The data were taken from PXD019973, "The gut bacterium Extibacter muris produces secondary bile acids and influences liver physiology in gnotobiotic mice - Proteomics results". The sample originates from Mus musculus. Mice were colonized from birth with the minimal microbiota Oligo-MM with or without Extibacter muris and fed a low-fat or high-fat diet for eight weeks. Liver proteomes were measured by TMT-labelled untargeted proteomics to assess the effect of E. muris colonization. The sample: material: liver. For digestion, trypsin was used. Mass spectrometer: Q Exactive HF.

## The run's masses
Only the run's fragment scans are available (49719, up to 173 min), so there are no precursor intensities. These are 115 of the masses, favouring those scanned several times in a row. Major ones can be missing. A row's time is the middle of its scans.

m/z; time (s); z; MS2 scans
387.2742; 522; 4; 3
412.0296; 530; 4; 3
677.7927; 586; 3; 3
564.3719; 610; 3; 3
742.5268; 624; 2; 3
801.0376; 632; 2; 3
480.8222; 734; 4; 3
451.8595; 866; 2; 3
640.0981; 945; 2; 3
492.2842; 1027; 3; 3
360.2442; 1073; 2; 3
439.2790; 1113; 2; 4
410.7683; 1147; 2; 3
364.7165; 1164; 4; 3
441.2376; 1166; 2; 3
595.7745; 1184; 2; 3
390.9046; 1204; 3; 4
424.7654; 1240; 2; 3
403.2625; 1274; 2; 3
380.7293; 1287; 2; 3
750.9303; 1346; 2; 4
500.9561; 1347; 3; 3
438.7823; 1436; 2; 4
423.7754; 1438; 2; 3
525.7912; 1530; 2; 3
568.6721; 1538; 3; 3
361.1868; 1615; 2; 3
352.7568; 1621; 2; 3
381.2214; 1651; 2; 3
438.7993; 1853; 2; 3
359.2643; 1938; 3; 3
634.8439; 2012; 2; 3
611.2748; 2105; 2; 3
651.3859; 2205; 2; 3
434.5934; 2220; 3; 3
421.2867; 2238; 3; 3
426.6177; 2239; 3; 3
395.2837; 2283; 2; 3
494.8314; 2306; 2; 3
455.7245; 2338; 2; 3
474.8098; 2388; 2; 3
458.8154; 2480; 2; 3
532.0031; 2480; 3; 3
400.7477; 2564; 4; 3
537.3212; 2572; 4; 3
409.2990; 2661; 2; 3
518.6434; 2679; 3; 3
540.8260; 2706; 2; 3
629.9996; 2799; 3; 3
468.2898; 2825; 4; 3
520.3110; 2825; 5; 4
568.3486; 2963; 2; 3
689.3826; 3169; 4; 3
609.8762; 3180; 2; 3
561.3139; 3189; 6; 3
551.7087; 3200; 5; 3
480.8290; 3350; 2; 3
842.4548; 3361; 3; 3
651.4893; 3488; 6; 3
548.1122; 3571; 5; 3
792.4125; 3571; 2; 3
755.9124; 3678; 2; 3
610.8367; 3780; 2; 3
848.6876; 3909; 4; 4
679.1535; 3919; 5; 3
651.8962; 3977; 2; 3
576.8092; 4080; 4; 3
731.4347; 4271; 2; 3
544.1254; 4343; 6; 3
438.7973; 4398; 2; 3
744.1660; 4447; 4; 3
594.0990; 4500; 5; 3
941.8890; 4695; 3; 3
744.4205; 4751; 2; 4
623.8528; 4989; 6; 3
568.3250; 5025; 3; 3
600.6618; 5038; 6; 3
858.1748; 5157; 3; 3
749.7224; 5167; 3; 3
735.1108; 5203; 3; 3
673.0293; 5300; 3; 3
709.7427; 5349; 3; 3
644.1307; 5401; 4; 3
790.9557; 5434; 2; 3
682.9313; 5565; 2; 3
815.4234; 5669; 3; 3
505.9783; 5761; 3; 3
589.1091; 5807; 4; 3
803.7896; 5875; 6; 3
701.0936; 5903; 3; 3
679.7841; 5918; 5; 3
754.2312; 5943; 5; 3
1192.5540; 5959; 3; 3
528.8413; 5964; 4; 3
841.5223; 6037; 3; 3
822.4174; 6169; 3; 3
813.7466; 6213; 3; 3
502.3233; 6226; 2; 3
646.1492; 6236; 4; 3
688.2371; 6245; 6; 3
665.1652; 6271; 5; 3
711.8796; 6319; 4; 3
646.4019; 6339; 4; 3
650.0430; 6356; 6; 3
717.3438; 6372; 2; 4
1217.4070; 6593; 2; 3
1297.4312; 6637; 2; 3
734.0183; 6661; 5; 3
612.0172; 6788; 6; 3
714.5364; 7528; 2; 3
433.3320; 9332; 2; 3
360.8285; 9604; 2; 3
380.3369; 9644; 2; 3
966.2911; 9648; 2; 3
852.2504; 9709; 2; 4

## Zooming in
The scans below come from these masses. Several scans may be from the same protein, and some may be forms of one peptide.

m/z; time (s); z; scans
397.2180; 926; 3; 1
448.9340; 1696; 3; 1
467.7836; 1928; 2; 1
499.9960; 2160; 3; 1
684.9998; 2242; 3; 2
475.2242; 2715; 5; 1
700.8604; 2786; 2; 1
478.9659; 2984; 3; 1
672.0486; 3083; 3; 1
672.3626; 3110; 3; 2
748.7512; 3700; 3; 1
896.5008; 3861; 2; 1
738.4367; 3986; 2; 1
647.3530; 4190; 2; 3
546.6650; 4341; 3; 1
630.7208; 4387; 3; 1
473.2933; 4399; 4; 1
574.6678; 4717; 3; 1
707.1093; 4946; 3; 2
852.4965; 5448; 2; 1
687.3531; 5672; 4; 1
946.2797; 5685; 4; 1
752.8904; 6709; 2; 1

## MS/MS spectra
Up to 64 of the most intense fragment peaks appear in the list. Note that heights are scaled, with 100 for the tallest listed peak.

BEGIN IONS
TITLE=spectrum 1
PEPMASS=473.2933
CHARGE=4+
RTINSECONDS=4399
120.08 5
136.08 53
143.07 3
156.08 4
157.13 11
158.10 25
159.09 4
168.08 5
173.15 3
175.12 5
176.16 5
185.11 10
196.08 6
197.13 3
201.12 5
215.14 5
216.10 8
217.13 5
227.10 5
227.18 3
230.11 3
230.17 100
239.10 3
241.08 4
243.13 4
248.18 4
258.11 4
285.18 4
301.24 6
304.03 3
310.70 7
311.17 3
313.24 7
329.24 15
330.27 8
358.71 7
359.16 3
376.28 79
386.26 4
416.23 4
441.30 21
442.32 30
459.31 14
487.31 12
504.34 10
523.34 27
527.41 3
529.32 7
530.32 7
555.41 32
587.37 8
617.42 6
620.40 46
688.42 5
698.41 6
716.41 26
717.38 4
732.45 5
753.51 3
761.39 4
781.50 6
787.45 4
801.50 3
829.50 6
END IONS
Peak labels: 120.08 immonium F, 230.17 cleaved tag, 285.18 b3-H2O^2, 310.70 y3^2, 330.27 a1, 358.71 b4^2, 359.16 TQE internal, 376.28 y1, 441.30 b2-H2O, 459.31 b2, 523.34 y2, 587.37 b3, 620.40 y3, 688.42 a4, 698.41 b4-H2O, 716.41 b4, 801.50 a5, 829.50 b5
Proposed sequence: K[TMT6plex]TQEILSQLPFK[TMT6plex] (90%)
From: Glutaredoxin-1 (Glrx, Q9QUH0)

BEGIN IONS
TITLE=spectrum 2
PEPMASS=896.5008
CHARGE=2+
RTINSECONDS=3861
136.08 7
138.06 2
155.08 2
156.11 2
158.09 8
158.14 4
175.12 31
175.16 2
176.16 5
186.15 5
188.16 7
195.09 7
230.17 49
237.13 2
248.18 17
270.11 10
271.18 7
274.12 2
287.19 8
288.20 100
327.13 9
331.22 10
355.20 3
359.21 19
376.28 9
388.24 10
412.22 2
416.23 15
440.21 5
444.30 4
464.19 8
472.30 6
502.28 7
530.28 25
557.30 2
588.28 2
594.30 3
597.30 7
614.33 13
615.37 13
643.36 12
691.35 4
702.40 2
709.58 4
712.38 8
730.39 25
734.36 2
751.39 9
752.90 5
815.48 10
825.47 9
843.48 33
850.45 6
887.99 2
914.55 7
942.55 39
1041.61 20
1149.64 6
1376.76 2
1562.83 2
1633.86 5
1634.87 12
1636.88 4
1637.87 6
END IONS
Peak labels: 155.08 GP internal, 158.09 y1-NH3, 175.12 y1, 195.09 HG internal, 230.17 cleaved tag, 237.13 VH internal, 270.11 PGD internal, 271.18 y2-NH3, 287.19 b1, 288.20 y2, 327.13 GPGD internal, 388.24 a2, 416.23 b2, 502.28 a3, 530.28 b3, 557.30 y5, 597.30 y6-NH3, 614.33 y6, 615.37 a4, 643.36 b4, 702.40 a5, 712.38 b5-H2O, 730.39 b5, 734.36 y7-NH3, 751.39 y7, 752.90 b13^2, 815.48 a6, 825.47 b6-H2O, 843.48 b6, 850.45 y8, 887.99 precursor-NH3^2, 914.55 a7, 942.55 b7, 1041.61 b8, 1149.64 y11, 1376.76 y13
Proposed sequence: [TMT6plex]-GENLSLVVHGPGDIR (99%)
From: Sorbitol dehydrogenase (Sord, Q64442)

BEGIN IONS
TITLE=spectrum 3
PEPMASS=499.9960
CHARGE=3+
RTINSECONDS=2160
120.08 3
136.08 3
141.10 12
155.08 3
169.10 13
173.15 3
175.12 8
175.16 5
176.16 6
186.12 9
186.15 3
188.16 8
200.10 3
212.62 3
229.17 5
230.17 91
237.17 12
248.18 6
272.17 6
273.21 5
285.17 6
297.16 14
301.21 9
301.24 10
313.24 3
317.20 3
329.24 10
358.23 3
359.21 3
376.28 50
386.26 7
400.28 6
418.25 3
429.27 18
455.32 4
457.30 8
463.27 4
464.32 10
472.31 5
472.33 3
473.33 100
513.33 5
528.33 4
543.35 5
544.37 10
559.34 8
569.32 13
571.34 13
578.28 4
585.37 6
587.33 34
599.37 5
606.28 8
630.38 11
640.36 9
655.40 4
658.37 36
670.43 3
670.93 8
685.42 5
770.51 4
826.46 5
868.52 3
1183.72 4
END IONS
Peak labels: 230.17 cleaved tag, 237.17 y2^2, 301.24 a1, 329.24 b1, 376.28 y1, 400.28 b2, 455.32 y2-H2O, 457.30 b3, 464.32 y4^2, 473.33 y2, 513.33 b6^2, 543.35 a4, 571.34 b4, 585.37 y7^2
Proposed sequence: [TMT6plex]-VAGNPK[TMT6plex]PK[TMT6plex] (99%)
From: Palladin (Palld, Q9ET54)
Another precursor seems to contribute: [TMT6plex]-AQASAPAQAPK[TMT6plex], 3+, precursor 499.96. Ions: 429.27 b2, 544.37 y3, 587.33 b4, 658.37 b5, 826.46 b7

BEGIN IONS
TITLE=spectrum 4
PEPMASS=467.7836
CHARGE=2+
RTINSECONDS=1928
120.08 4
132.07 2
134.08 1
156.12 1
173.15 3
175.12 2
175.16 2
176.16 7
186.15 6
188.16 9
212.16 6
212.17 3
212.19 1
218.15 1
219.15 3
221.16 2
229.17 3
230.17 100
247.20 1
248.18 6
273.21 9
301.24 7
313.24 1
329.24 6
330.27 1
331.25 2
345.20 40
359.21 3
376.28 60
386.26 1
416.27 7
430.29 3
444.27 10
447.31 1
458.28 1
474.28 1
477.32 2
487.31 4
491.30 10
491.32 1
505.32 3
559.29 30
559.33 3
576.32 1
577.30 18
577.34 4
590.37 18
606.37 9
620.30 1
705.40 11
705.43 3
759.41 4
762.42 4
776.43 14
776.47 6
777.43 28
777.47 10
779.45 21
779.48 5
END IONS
Peak labels: none made
Proposed sequence: no confident match

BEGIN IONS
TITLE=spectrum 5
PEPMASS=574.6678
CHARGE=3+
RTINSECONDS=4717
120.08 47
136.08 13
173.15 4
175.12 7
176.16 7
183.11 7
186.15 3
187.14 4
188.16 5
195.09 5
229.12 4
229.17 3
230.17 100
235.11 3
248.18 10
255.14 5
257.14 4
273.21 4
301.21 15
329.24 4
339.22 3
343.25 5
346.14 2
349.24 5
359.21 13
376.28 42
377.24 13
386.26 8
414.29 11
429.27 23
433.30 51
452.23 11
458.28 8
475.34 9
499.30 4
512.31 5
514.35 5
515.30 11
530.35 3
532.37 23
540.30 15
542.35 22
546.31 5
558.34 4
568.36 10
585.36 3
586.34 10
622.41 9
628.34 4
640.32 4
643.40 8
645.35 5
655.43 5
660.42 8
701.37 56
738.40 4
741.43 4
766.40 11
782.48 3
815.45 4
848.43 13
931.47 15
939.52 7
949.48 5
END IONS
Peak labels: 120.08 immonium F, 230.17 cleaved tag, 359.21 b1, 376.28 y1, 429.27 y6-NH3^2, 433.30 y2, 458.28 b2, 514.35 y3-H2O, 515.30 b3, 532.37 y3, 558.34 a4, 586.34 b4, 643.40 y4-NH3, 660.42 y4, 701.37 b5, 848.43 b6, 931.47 b7-H2O, 949.48 b7
Proposed sequence: [TMT6plex]-EVGADFTIQVGK[TMT6plex] (99%)
From: Sorbitol dehydrogenase (Sord, Q64442)

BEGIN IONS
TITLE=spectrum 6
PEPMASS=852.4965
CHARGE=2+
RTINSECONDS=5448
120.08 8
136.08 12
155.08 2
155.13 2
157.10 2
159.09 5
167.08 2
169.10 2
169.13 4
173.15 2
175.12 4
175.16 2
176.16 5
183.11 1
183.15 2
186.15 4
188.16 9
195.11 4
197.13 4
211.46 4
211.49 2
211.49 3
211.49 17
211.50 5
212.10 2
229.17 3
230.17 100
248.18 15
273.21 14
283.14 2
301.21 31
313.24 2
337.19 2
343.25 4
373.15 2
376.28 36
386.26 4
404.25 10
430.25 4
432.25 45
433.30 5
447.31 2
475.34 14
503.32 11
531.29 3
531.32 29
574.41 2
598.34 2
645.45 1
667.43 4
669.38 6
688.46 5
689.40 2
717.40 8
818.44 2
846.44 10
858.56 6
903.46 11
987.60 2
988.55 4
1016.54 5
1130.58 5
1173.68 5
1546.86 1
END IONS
Peak labels: 159.09 immonium W, 230.17 cleaved tag, 273.21 a1, 301.21 b1, 373.15 WEG internal, 376.28 y1, 404.25 a2, 432.25 b2, 475.34 y2, 503.32 a3, 531.32 b3, 574.41 y3, 688.46 y4, 689.40 a4, 717.40 b4, 818.44 a5, 846.44 b5, 858.56 y6, 903.46 b6, 987.60 y7, 988.55 a7, 1016.54 b7, 1130.58 b8, 1173.68 y8
Proposed sequence: [TMT6plex]-AMVWEGLNVVK[TMT6plex] (99%)
From: Nucleoside diphosphate kinase A (Nme1, P15532) (or a close relative)

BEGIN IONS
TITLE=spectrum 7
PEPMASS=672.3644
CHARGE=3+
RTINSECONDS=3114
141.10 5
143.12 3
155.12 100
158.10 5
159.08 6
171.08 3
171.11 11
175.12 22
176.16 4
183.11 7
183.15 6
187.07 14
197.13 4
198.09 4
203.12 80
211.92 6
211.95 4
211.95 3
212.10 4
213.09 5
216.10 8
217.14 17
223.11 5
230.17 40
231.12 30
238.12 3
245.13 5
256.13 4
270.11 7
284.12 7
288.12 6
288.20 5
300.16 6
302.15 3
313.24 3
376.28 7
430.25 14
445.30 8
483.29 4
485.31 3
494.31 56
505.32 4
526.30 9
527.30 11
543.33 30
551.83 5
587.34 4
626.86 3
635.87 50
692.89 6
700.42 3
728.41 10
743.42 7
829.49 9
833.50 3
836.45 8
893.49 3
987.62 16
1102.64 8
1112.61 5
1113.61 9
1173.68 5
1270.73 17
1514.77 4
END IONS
Peak labels: 143.12 LG-CO internal, 159.08 GT internal, 171.11 LG internal, 175.12 y1, 187.07 GE internal, 198.09 TN-H2O internal, 203.12 a2, 212.10 NP internal, 216.10 TN internal, 217.14 ML-CO internal, 230.17 cleaved tag, 231.12 b2, 238.12 PGT-H2O internal, 245.13 ML internal, 256.13 PGT internal, 270.11 GET-H2O internal, 284.12 PAD internal, 288.12 GET internal, 288.20 y2, 300.16 LGE internal, 302.15 MLG internal, 445.30 SK[TMT6plex] internal, 485.31 y7-H2O^2, 494.31 y7^2, 526.30 y5-NH3, 543.33 y5, 551.83 y8^2, 587.34 y9^2, 626.86 y10-H2O^2, 635.87 y10^2, 692.89 y11^2, 728.41 PADSK[TMT6plex] internal, 743.42 y12^2, 836.45 y14^2, 987.62 y7, 1102.64 y8, 1173.68 y9, 1270.73 y10
Proposed sequence: VMLGETNPADSK[TMT6plex]PGTIR (99%)
From: Nucleoside diphosphate kinase A (Nme1, P15532) (or a close relative)

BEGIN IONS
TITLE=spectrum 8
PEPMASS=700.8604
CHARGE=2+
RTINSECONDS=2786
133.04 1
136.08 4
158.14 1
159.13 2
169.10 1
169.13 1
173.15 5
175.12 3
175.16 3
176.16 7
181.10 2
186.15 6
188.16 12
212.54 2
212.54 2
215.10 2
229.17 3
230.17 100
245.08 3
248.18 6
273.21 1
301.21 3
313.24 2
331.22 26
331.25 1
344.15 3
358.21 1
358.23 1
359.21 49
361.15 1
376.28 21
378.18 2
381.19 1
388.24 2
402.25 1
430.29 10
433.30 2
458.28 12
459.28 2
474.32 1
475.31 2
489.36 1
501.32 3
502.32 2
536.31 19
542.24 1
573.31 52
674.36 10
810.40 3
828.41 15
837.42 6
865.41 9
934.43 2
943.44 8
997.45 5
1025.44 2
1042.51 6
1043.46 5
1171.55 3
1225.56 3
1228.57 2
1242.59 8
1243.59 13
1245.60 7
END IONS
Peak labels: 133.04 immonium C(cam), 136.08 immonium Y, 215.10 VD internal, 230.17 cleaved tag, 245.08 DE internal, 331.22 a1, 344.15 VDE internal, 359.21 b1, 376.28 y1, 430.29 a2, 458.28 b2, 536.31 y2, 573.31 b3, 810.40 y4-H2O, 828.41 y4, 837.42 a5, 865.41 b5, 943.44 y5, 997.45 a6, 1025.44 b6, 1042.51 y6
Proposed sequence: [TMT6plex]-EVDEYC[Carbamidomethyl]K[TMT6plex] (99%)
From: Sorbitol dehydrogenase (Sord, Q64442)

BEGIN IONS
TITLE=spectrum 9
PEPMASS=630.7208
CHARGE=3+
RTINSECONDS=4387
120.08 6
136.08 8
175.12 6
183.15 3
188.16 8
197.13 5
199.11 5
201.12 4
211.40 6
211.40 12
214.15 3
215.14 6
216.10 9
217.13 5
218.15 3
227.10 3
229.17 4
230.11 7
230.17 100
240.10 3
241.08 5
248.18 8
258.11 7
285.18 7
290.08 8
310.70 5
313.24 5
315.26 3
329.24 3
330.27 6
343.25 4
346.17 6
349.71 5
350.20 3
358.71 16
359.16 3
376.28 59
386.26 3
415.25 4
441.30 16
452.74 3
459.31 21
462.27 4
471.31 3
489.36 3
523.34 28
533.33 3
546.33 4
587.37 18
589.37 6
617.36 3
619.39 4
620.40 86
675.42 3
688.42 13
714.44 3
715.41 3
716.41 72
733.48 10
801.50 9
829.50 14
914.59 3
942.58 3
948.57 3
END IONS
The same neutral mass as scan 1, in a different charge state and at about the same time. Shared peaks include that scan's b3, b4, b4^2, b5, y1, y2, y3 and y3^2.
Peak labels: 120.08 immonium F, 201.12 LS internal, 216.10 SQ internal, 230.11 TQ internal, 230.17 cleaved tag, 240.10 QE-H2O internal, 258.11 QE internal, 285.18 b3-H2O^2, 310.70 y3^2, 330.27 a1, 349.71 b4-H2O^2, 350.20 b4-NH3^2, 358.71 b4^2, 359.16 TQE internal, 376.28 y1, 415.25 b5^2, 441.30 b2-H2O, 459.31 b2, 523.34 y2, 587.37 b3, 620.40 y3, 688.42 a4, 716.41 b4, 733.48 y4, 801.50 a5, 829.50 b5, 914.59 a6, 942.58 b6, 948.57 y6
Proposed sequence: K[TMT6plex]TQEILSQLPFK[TMT6plex] (98%)
From: Glutaredoxin-1 (Glrx, Q9QUH0)

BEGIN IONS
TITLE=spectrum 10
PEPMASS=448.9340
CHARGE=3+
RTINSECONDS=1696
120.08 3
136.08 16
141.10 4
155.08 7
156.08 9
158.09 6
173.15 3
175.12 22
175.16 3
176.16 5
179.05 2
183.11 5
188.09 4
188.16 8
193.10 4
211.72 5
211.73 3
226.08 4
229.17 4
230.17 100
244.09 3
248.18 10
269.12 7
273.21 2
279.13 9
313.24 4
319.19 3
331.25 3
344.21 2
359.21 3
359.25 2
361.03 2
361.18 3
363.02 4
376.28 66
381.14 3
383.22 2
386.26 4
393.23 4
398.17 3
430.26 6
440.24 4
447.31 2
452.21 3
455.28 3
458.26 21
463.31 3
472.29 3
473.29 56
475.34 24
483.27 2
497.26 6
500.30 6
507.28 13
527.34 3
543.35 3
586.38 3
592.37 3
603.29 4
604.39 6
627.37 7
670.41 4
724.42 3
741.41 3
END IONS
Peak labels: 230.17 cleaved tag, 269.12 PGN internal, 359.25 y1-NH3, 376.28 y1, 398.17 PGNE internal, 455.28 b2-H2O, 473.29 b2, 475.34 y2, 586.38 y3-H2O, 604.39 y3, 627.37 b4, 741.41 b5
Proposed sequence: K[TMT6plex]DPGNEVK[TMT6plex] (80%); or [TMT6plex]-KDPGNEVK[TMT6plex] (5%)
From: Enoyl-CoA delta isomerase 2 (Eci2, Q9WUR2)

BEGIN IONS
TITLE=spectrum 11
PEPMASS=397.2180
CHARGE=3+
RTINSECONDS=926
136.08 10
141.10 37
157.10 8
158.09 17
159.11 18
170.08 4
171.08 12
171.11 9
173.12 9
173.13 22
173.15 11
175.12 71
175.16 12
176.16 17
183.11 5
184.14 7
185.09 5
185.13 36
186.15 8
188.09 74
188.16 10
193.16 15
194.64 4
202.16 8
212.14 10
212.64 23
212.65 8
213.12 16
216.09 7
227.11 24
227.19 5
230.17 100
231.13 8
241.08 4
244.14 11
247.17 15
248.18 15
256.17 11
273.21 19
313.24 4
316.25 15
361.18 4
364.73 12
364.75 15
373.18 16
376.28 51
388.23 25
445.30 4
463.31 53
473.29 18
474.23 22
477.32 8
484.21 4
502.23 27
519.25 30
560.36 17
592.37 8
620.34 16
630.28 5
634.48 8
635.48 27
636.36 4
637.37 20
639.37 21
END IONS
Peak labels: 227.11 b2-NH3, 230.17 cleaved tag, 244.14 b2, 373.18 b3, 376.28 y1, 445.30 y2-H2O, 463.31 y2, 474.23 a4, 484.21 b4-H2O, 502.23 b4, 560.36 y3, 630.28 b5
Proposed sequence: SREEQPSK[TMT6plex] (99%)
From: Small ribosomal subunit protein bS1m (Mrps28, Q9CY16)

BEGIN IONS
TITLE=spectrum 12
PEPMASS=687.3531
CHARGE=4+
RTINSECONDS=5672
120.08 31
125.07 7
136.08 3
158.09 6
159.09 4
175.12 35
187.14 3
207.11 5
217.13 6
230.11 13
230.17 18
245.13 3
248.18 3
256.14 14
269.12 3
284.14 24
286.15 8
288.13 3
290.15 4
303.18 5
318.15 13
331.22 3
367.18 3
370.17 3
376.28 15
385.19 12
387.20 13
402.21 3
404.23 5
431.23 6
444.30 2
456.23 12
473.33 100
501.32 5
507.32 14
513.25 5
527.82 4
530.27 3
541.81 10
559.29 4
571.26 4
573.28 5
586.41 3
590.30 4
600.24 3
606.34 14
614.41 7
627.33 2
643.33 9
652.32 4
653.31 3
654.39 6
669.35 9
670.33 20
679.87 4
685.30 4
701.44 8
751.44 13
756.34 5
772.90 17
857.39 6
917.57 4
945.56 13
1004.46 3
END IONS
Peak labels: 120.08 immonium F, 158.09 y1-NH3, 175.12 y1, 217.13 PF-CO internal, 230.17 cleaved tag, 245.13 PF internal, 331.22 b1, 444.30 b2, 456.23 y4, 473.33 a3, 501.32 b3, 541.81 b8^2, 571.26 y5, 586.41 a4, 606.34 b9^2, 614.41 b4, 679.87 b10^2, 685.30 y6, 701.44 b5, 756.34 y7, 772.90 b12^2, 857.39 y8, 917.57 a7, 945.56 b7, 1004.46 y9
Proposed sequence: [TMT6plex]-TLGISPFHEFADVVFTANDSGHR (99%)
From: Transthyretin (Ttr, P07309)

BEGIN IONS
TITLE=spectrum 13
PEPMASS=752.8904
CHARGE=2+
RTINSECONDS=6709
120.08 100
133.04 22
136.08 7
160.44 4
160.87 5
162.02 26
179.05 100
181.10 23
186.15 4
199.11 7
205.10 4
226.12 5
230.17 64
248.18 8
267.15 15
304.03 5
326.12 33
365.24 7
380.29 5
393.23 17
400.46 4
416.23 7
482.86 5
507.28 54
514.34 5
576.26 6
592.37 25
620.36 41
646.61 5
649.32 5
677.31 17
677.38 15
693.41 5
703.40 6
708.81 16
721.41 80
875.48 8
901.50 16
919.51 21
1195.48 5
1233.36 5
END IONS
Peak labels: 120.08 immonium F, 133.04 immonium C(cam), 136.08 immonium Y, 179.05 y1, 181.10 TP-H2O internal, 199.11 TP internal, 230.17 cleaved tag, 326.12 y2, 365.24 a1, 393.23 b1, 507.28 b2, 592.37 a3, 620.36 b3, 693.41 a4, 703.40 b4-H2O, 721.41 b4, 901.50 b6-H2O, 919.51 b6
Proposed sequence: [TMT6plex]-YNLTPTIFFC[Carbamidomethyl] (99%)
From: Sorbitol dehydrogenase (Sord, Q64442)

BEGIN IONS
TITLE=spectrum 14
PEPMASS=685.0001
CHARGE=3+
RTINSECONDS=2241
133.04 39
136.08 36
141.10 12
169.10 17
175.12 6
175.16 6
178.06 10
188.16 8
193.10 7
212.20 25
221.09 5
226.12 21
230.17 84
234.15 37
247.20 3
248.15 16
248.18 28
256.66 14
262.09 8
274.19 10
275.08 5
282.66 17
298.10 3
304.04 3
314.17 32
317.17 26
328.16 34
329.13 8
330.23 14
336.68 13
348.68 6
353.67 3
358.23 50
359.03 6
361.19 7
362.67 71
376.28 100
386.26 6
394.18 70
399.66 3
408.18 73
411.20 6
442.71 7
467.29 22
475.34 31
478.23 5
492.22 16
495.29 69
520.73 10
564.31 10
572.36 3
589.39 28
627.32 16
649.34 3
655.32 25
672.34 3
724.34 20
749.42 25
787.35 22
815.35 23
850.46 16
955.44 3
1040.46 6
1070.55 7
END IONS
Peak labels: 133.04 immonium C(cam), 136.08 immonium Y, 141.10 PA-CO internal, 169.10 PA internal, 193.10 GY-CO internal, 221.09 GY internal, 226.12 PAG internal, 230.17 cleaved tag, 248.15 b2^2, 262.09 TC[Carbamidomethyl] internal, 275.08 C[Carbamidomethyl]N internal, 298.10 HC[Carbamidomethyl] internal, 328.16 b3^2, 329.13 C[Carbamidomethyl]PA internal, 330.23 a1, 358.23 b1, 376.28 y1, 399.66 b4-NH3^2, 408.18 b4^2, 467.29 a2, 475.34 y2, 492.22 b6^2, 495.29 b2, 520.73 b7^2, 572.36 y3-NH3, 589.39 y3, 627.32 a3, 655.32 b3, 749.42 y4, 787.35 a4, 815.35 b4, 850.46 y5, 1040.46 b7, 1070.55 y7
Proposed sequence: [TMT6plex]-QHC[Carbamidomethyl]C[Carbamidomethyl]PAGYTC[Carbamidomethyl]NVK[TMT6plex] (99%)
From: Progranulin (Grn, P28798)

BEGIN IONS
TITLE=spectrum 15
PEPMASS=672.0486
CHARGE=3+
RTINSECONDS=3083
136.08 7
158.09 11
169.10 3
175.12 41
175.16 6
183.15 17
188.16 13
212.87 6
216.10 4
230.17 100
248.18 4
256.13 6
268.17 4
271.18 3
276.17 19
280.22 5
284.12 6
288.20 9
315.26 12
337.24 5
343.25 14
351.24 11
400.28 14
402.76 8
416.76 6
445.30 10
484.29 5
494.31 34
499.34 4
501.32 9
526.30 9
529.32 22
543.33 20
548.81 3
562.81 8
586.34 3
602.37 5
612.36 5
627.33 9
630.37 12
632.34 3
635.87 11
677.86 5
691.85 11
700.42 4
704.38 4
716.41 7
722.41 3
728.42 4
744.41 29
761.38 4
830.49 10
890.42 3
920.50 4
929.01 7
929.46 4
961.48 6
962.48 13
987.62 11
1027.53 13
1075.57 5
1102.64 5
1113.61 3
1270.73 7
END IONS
Against scan 7, this peptide measures about 0.95 Da lighter. The peaks in common include scan 7's y1, y2, y5, y7, y7^2, y8, y10 and y10^2.
Peak labels: 158.09 y1-NH3, 169.10 PA internal, 175.12 y1, 216.10 TN internal, 230.17 cleaved tag, 256.13 PGT internal, 271.18 y2-NH3, 284.12 PAD internal, 288.20 y2, 315.26 a1, 343.25 b1, 400.28 b2, 445.30 SK[TMT6plex] internal, 494.31 y7^2, 501.32 a3, 526.30 y5-NH3, 529.32 b3, 543.33 y5, 602.37 a4, 612.36 b4-H2O, 630.37 b4, 635.87 y10^2, 716.41 a5, 728.42 PADSK[TMT6plex] internal, 744.41 b5, 987.62 y7, 1027.53 b8, 1102.64 y8, 1270.73 y10
Proposed sequence: [TMT6plex]-LGETNPADSK[TMT6plex]PGTIR (99%)
From: Nucleoside diphosphate kinase A (Nme1, P15532) (or a close relative)

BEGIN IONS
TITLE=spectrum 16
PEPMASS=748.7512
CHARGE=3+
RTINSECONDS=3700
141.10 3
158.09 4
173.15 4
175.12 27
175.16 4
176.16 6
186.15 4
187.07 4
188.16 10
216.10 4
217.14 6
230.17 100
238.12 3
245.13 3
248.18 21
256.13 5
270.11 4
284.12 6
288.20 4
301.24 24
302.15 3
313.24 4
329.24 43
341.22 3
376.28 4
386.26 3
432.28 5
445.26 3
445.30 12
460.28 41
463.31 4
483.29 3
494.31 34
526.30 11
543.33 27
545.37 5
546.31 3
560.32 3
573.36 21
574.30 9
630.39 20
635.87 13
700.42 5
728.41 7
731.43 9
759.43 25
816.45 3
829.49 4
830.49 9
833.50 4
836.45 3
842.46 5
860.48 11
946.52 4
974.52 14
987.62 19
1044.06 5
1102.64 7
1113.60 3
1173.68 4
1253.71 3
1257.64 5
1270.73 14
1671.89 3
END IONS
Against scan 7, this peptide measures about 229.16 Da heavier. The peaks in common include scan 7's y5, y7, y7^2, y8, y9, y10, y10^2 and y14^2. Shifted by that mass: that scan's b2 to 460.28.
Peak labels: 158.09 y1-NH3, 175.12 y1, 187.07 GE internal, 216.10 TN internal, 217.14 ML-CO internal, 230.17 cleaved tag, 238.12 PGT-H2O internal, 245.13 ML internal, 256.13 PGT internal, 284.12 PAD internal, 288.20 y2, 301.24 a1, 302.15 MLG internal, 329.24 b1, 432.28 a2, 445.30 SK[TMT6plex] internal, 460.28 b2, 494.31 y7^2, 526.30 y5-NH3, 543.33 y5, 545.37 a3, 560.32 DSK[TMT6plex] internal, 573.36 b3, 630.39 b4, 635.87 y10^2, 728.41 PADSK[TMT6plex] internal, 731.43 a5, 759.43 b5, 836.45 y14^2, 842.46 b6-H2O, 860.48 b6, 946.52 a7, 974.52 b7, 987.62 y7, 1102.64 y8, 1173.68 y9, 1253.71 y10-NH3, 1257.64 b10, 1270.73 y10, 1671.89 y14
Proposed sequence: [TMT6plex]-VMLGETNPADSK[TMT6plex]PGTIR (99%)
From: Nucleoside diphosphate kinase A (Nme1, P15532) (or a close relative)

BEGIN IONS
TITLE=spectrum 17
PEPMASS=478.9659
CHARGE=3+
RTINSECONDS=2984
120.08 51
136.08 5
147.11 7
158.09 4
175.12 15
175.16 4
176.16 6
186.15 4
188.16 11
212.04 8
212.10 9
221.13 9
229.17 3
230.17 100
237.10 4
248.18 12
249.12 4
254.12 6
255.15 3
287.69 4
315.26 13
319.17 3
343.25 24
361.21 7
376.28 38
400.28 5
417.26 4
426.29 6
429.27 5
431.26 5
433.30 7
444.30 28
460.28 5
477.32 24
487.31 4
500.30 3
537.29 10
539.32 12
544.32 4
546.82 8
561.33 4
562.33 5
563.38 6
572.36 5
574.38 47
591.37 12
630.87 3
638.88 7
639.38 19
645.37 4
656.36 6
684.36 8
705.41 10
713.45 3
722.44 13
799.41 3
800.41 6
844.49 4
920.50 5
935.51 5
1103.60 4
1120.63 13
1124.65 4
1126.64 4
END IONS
Peak labels: 120.08 immonium F, 221.13 TF-CO internal, 230.17 cleaved tag, 249.12 TF internal, 287.69 y3^2, 315.26 a1, 343.25 b1, 376.28 y1, 426.29 b2-H2O, 431.26 b5^2, 444.30 b2, 477.32 y2, 546.82 y7^2, 563.38 a3, 574.38 y3, 591.37 b3, 705.41 b4, 713.45 y4-NH3, 844.49 b5-NH3
Proposed sequence: [TMT6plex]-ITFNRPTK[TMT6plex] (99%)
From: Enoyl-CoA delta isomerase 2 (Eci2, Q9WUR2) (or a close relative)

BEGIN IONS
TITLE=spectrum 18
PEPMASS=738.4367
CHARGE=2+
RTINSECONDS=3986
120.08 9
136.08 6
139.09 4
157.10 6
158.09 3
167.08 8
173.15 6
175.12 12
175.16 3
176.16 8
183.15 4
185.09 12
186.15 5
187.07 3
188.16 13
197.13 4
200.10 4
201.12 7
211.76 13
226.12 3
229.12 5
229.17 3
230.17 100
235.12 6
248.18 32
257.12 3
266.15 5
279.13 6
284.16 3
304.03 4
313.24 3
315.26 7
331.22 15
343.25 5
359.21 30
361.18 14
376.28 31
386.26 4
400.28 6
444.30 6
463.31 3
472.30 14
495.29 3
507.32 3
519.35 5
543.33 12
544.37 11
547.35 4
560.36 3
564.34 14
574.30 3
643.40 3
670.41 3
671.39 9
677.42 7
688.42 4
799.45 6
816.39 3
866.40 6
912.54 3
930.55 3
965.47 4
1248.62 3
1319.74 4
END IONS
Peak labels: 230.17 cleaved tag, 331.22 a1, 359.21 b1, 376.28 y1, 444.30 a2, 472.30 b2, 507.32 y2, 543.33 b3, 564.34 y3, 643.40 a4, 671.39 b4, 677.42 y4, 799.45 b5, 912.54 b6
Proposed sequence: [TMT6plex]-EIAQQLGMK[TMT6plex] (99%)
From: NADH dehydrogenase [ubiquinone] 1 alpha subcomplex subunit 10, mitochondrial (Ndufa10, Q99LC3)

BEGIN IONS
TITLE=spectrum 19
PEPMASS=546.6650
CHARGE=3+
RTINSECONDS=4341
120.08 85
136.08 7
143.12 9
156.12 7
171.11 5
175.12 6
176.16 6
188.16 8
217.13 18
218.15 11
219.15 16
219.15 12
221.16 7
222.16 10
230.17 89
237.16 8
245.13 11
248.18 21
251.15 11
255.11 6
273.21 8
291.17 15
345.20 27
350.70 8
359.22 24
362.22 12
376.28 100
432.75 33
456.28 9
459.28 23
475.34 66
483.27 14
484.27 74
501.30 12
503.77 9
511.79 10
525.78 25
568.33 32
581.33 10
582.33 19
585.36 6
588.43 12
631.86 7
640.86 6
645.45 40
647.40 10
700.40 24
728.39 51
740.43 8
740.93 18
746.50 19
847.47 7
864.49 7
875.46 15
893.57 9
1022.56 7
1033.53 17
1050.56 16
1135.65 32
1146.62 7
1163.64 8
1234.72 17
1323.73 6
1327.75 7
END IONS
Peak labels: 120.08 immonium F, 143.12 GL-CO internal, 171.11 GL internal, 217.13 PF-CO internal, 230.17 cleaved tag, 245.13 PF internal, 251.15 b2^2, 291.17 b3-NH3^2, 345.20 b1, 376.28 y1, 475.34 y2, 484.27 b2-NH3, 501.30 b2, 525.78 b7^2, 581.33 b3-NH3, 582.33 b8^2, 588.43 y3, 631.86 b9^2, 645.45 y4, 647.40 y9^2, 728.39 b4-NH3, 746.50 y5, 875.46 b5-NH3, 893.57 y6, 1022.56 a7, 1033.53 b7-NH3, 1050.56 b7, 1135.65 a8, 1146.62 b8-NH3, 1163.64 b8
Proposed sequence: [TMT6plex]-DRPFFTGLVK[TMT6plex] (99%)
From: Nucleoside diphosphate kinase A (Nme1, P15532)

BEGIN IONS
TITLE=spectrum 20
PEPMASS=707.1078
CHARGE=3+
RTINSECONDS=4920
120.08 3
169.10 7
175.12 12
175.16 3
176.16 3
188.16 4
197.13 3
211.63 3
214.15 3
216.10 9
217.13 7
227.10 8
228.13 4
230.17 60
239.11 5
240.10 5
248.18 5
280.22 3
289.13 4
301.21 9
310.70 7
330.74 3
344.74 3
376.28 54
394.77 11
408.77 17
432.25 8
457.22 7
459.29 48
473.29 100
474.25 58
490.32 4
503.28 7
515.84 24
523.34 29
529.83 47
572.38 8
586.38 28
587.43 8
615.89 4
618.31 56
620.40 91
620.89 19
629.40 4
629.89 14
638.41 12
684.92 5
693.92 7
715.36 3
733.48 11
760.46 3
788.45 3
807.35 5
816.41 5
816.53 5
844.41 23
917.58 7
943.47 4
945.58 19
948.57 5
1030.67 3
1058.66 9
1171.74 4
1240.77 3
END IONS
Relative to scan 1, the neutral mass is about 229.16 Da heavier. Recurring here: scan 1's y1, y2, y3 and y3^2. Moved by the same mass, divided by the ion's charge: scan 1's b3 to 816.53, b4 to 945.58, b4^2 to 473.29, b5 to 1058.66.
Peak labels: 120.08 immonium F, 216.10 SQ internal, 230.17 cleaved tag, 310.70 y3^2, 344.74 b2^2, 376.28 y1, 408.77 b3^2, 473.29 b4^2, 523.34 y2, 529.83 b5^2, 586.38 b6^2, 587.43 b1, 620.40 y3, 620.89 b7-H2O^2, 629.89 b7^2, 684.92 b8-H2O^2, 693.92 b8^2, 733.48 y4, 816.53 b3, 917.58 a4, 945.58 b4, 948.57 y6, 1030.67 a5, 1058.66 b5, 1171.74 b6, 1240.77 b7-H2O
Proposed sequence: [TMT6plex]-K[TMT6plex]TQEILSQLPFK[TMT6plex] (99%)
From: Glutaredoxin-1 (Glrx, Q9QUH0)

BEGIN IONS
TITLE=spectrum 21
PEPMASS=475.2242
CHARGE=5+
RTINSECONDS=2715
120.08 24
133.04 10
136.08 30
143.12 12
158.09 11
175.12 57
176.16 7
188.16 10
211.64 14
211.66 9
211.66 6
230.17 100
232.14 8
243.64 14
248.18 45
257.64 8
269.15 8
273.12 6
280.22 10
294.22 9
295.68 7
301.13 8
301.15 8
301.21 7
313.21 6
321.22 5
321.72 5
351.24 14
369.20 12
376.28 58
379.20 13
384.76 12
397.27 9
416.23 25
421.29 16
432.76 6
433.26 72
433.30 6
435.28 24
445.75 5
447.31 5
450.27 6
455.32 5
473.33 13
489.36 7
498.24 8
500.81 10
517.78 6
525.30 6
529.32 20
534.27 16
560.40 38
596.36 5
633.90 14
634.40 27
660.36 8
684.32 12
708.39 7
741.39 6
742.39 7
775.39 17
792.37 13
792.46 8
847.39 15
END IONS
Peak labels: 133.04 immonium C(cam), 136.08 immonium Y, 158.09 y1-NH3, 175.12 y1, 230.17 cleaved tag, 232.14 y2, 257.64 b2^2, 301.15 b3^2, 369.20 y3, 379.20 b5^2, 450.27 b2-CH4SO, 498.24 y4, 684.32 y5, 847.39 y6
Proposed sequence: [TMT6plex]-M[Oxidation]HSVGIC[Carbamidomethyl]GSDVHYWEHGR (99%)
From: Sorbitol dehydrogenase (Sord, Q64442)

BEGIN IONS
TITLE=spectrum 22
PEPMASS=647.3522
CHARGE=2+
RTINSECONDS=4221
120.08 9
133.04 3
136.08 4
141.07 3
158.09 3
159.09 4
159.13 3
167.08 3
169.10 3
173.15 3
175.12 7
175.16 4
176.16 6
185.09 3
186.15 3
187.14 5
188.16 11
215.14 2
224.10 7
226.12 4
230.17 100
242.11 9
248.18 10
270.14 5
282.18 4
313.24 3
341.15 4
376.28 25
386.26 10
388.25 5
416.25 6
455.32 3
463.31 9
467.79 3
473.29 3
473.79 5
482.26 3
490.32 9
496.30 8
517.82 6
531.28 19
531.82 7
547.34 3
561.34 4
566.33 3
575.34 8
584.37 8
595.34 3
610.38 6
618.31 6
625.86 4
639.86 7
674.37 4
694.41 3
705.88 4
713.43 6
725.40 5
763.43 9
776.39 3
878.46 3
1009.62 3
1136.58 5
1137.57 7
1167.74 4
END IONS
Peak labels: none made
Proposed sequence: no reliable match

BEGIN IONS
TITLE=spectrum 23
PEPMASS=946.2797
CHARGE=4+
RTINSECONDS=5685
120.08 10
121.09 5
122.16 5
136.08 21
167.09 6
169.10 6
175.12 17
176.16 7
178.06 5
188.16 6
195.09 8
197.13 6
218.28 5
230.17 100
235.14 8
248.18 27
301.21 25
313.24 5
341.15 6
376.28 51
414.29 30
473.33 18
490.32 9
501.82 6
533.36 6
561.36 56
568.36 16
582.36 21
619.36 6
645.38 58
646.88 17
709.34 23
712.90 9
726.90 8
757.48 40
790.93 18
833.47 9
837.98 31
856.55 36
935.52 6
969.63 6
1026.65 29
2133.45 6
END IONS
Peak labels: 120.08 immonium F, 167.09 GH-CO internal, 195.09 GH internal, 197.13 PV internal, 230.17 cleaved tag, 301.21 b1, 376.28 y1, 414.29 b2, 501.82 y5^2, 533.36 a3, 561.36 b3, 582.36 b9^2, 645.38 y4, 646.88 b10^2, 726.90 b11^2, 757.48 b5, 790.93 b13^2, 837.98 y12^2, 856.55 b6, 969.63 b7, 1026.65 b8
Proposed sequence: [TMT6plex]-ALFPVVLGHEC[Carbamidomethyl]AGIVESVGPGVTNFK[TMT6plex]PGDK[TMT6plex] (99%)
From: All-trans-retinol dehydrogenase [NAD(+)] ADH4 (Adh4, Q9QYY9)

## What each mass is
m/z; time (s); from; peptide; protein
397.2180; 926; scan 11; SREEQPSK[TMT6plex]; Mrps28
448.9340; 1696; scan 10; K[TMT6plex]DPGNEVK[TMT6plex] (site uncertain); Eci2
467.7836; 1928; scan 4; not assigned; -
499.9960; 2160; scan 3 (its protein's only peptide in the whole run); [TMT6plex]-VAGNPK[TMT6plex]PK[TMT6plex]; Palld (rests on one peptide)
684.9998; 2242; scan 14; [TMT6plex]-QHC[Carbamidomethyl]C[Carbamidomethyl]PAGYTC[Carbamidomethyl]NVK[TMT6plex]; Grn
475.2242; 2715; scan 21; [TMT6plex]-M[Oxidation]HSVGIC[Carbamidomethyl]GSDVHYWEHGR; Sord
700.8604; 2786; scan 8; [TMT6plex]-EVDEYC[Carbamidomethyl]K[TMT6plex]; Sord
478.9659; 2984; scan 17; [TMT6plex]-ITFNRPTK[TMT6plex]; Eci2 (or a close relative)
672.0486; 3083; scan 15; [TMT6plex]-LGETNPADSK[TMT6plex]PGTIR; Nme1 (or a close relative)
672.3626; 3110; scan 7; VMLGETNPADSK[TMT6plex]PGTIR; Nme1 (or a close relative)
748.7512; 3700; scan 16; [TMT6plex]-VMLGETNPADSK[TMT6plex]PGTIR; Nme1 (or a close relative)
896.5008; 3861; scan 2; [TMT6plex]-GENLSLVVHGPGDIR; Sord
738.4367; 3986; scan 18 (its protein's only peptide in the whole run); [TMT6plex]-EIAQQLGMK[TMT6plex]; Ndufa10 (rests on one peptide)
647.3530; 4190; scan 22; not assigned; -
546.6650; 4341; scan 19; [TMT6plex]-DRPFFTGLVK[TMT6plex]; Nme1
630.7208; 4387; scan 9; K[TMT6plex]TQEILSQLPFK[TMT6plex]; Glrx
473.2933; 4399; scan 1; K[TMT6plex]TQEILSQLPFK[TMT6plex]; Glrx
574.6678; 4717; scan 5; [TMT6plex]-EVGADFTIQVGK[TMT6plex]; Sord
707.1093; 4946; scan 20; [TMT6plex]-K[TMT6plex]TQEILSQLPFK[TMT6plex]; Glrx
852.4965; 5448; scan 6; [TMT6plex]-AMVWEGLNVVK[TMT6plex]; Nme1 (or a close relative)
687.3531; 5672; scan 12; [TMT6plex]-TLGISPFHEFADVVFTANDSGHR; Ttr
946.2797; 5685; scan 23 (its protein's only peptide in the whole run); [TMT6plex]-ALFPVVLGHEC[Carbamidomethyl]AGIVESVGPGVTNFK[TMT6plex]PGDK[TMT6plex]; Adh4 (rests on one peptide)
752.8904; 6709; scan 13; [TMT6plex]-YNLTPTIFFC[Carbamidomethyl]; Sord

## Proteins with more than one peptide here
- Scans 2, 5, 8, 13 and 21: 5 peptides of Sorbitol dehydrogenase (Sord, Q64442). These scans cover residues 7-21, 39-56, 101-107, 111-120 and 215-226 of its 357 residues.
- Scans 6, 7, 15, 16 and 19: 4 peptides of Nucleoside diphosphate kinase A (Nme1, P15532). These scans cover residues 57-66, 75-85 and 89-105 of its 152 residues. 3 of the peptides could also come from a close relative.
- Scans 10 and 17: 2 peptides of Enoyl-CoA delta isomerase 2 (Eci2, Q9WUR2). These scans cover residues 53-60 and 151-158 of its 391 residues. 1 of the peptides could also come from a close relative.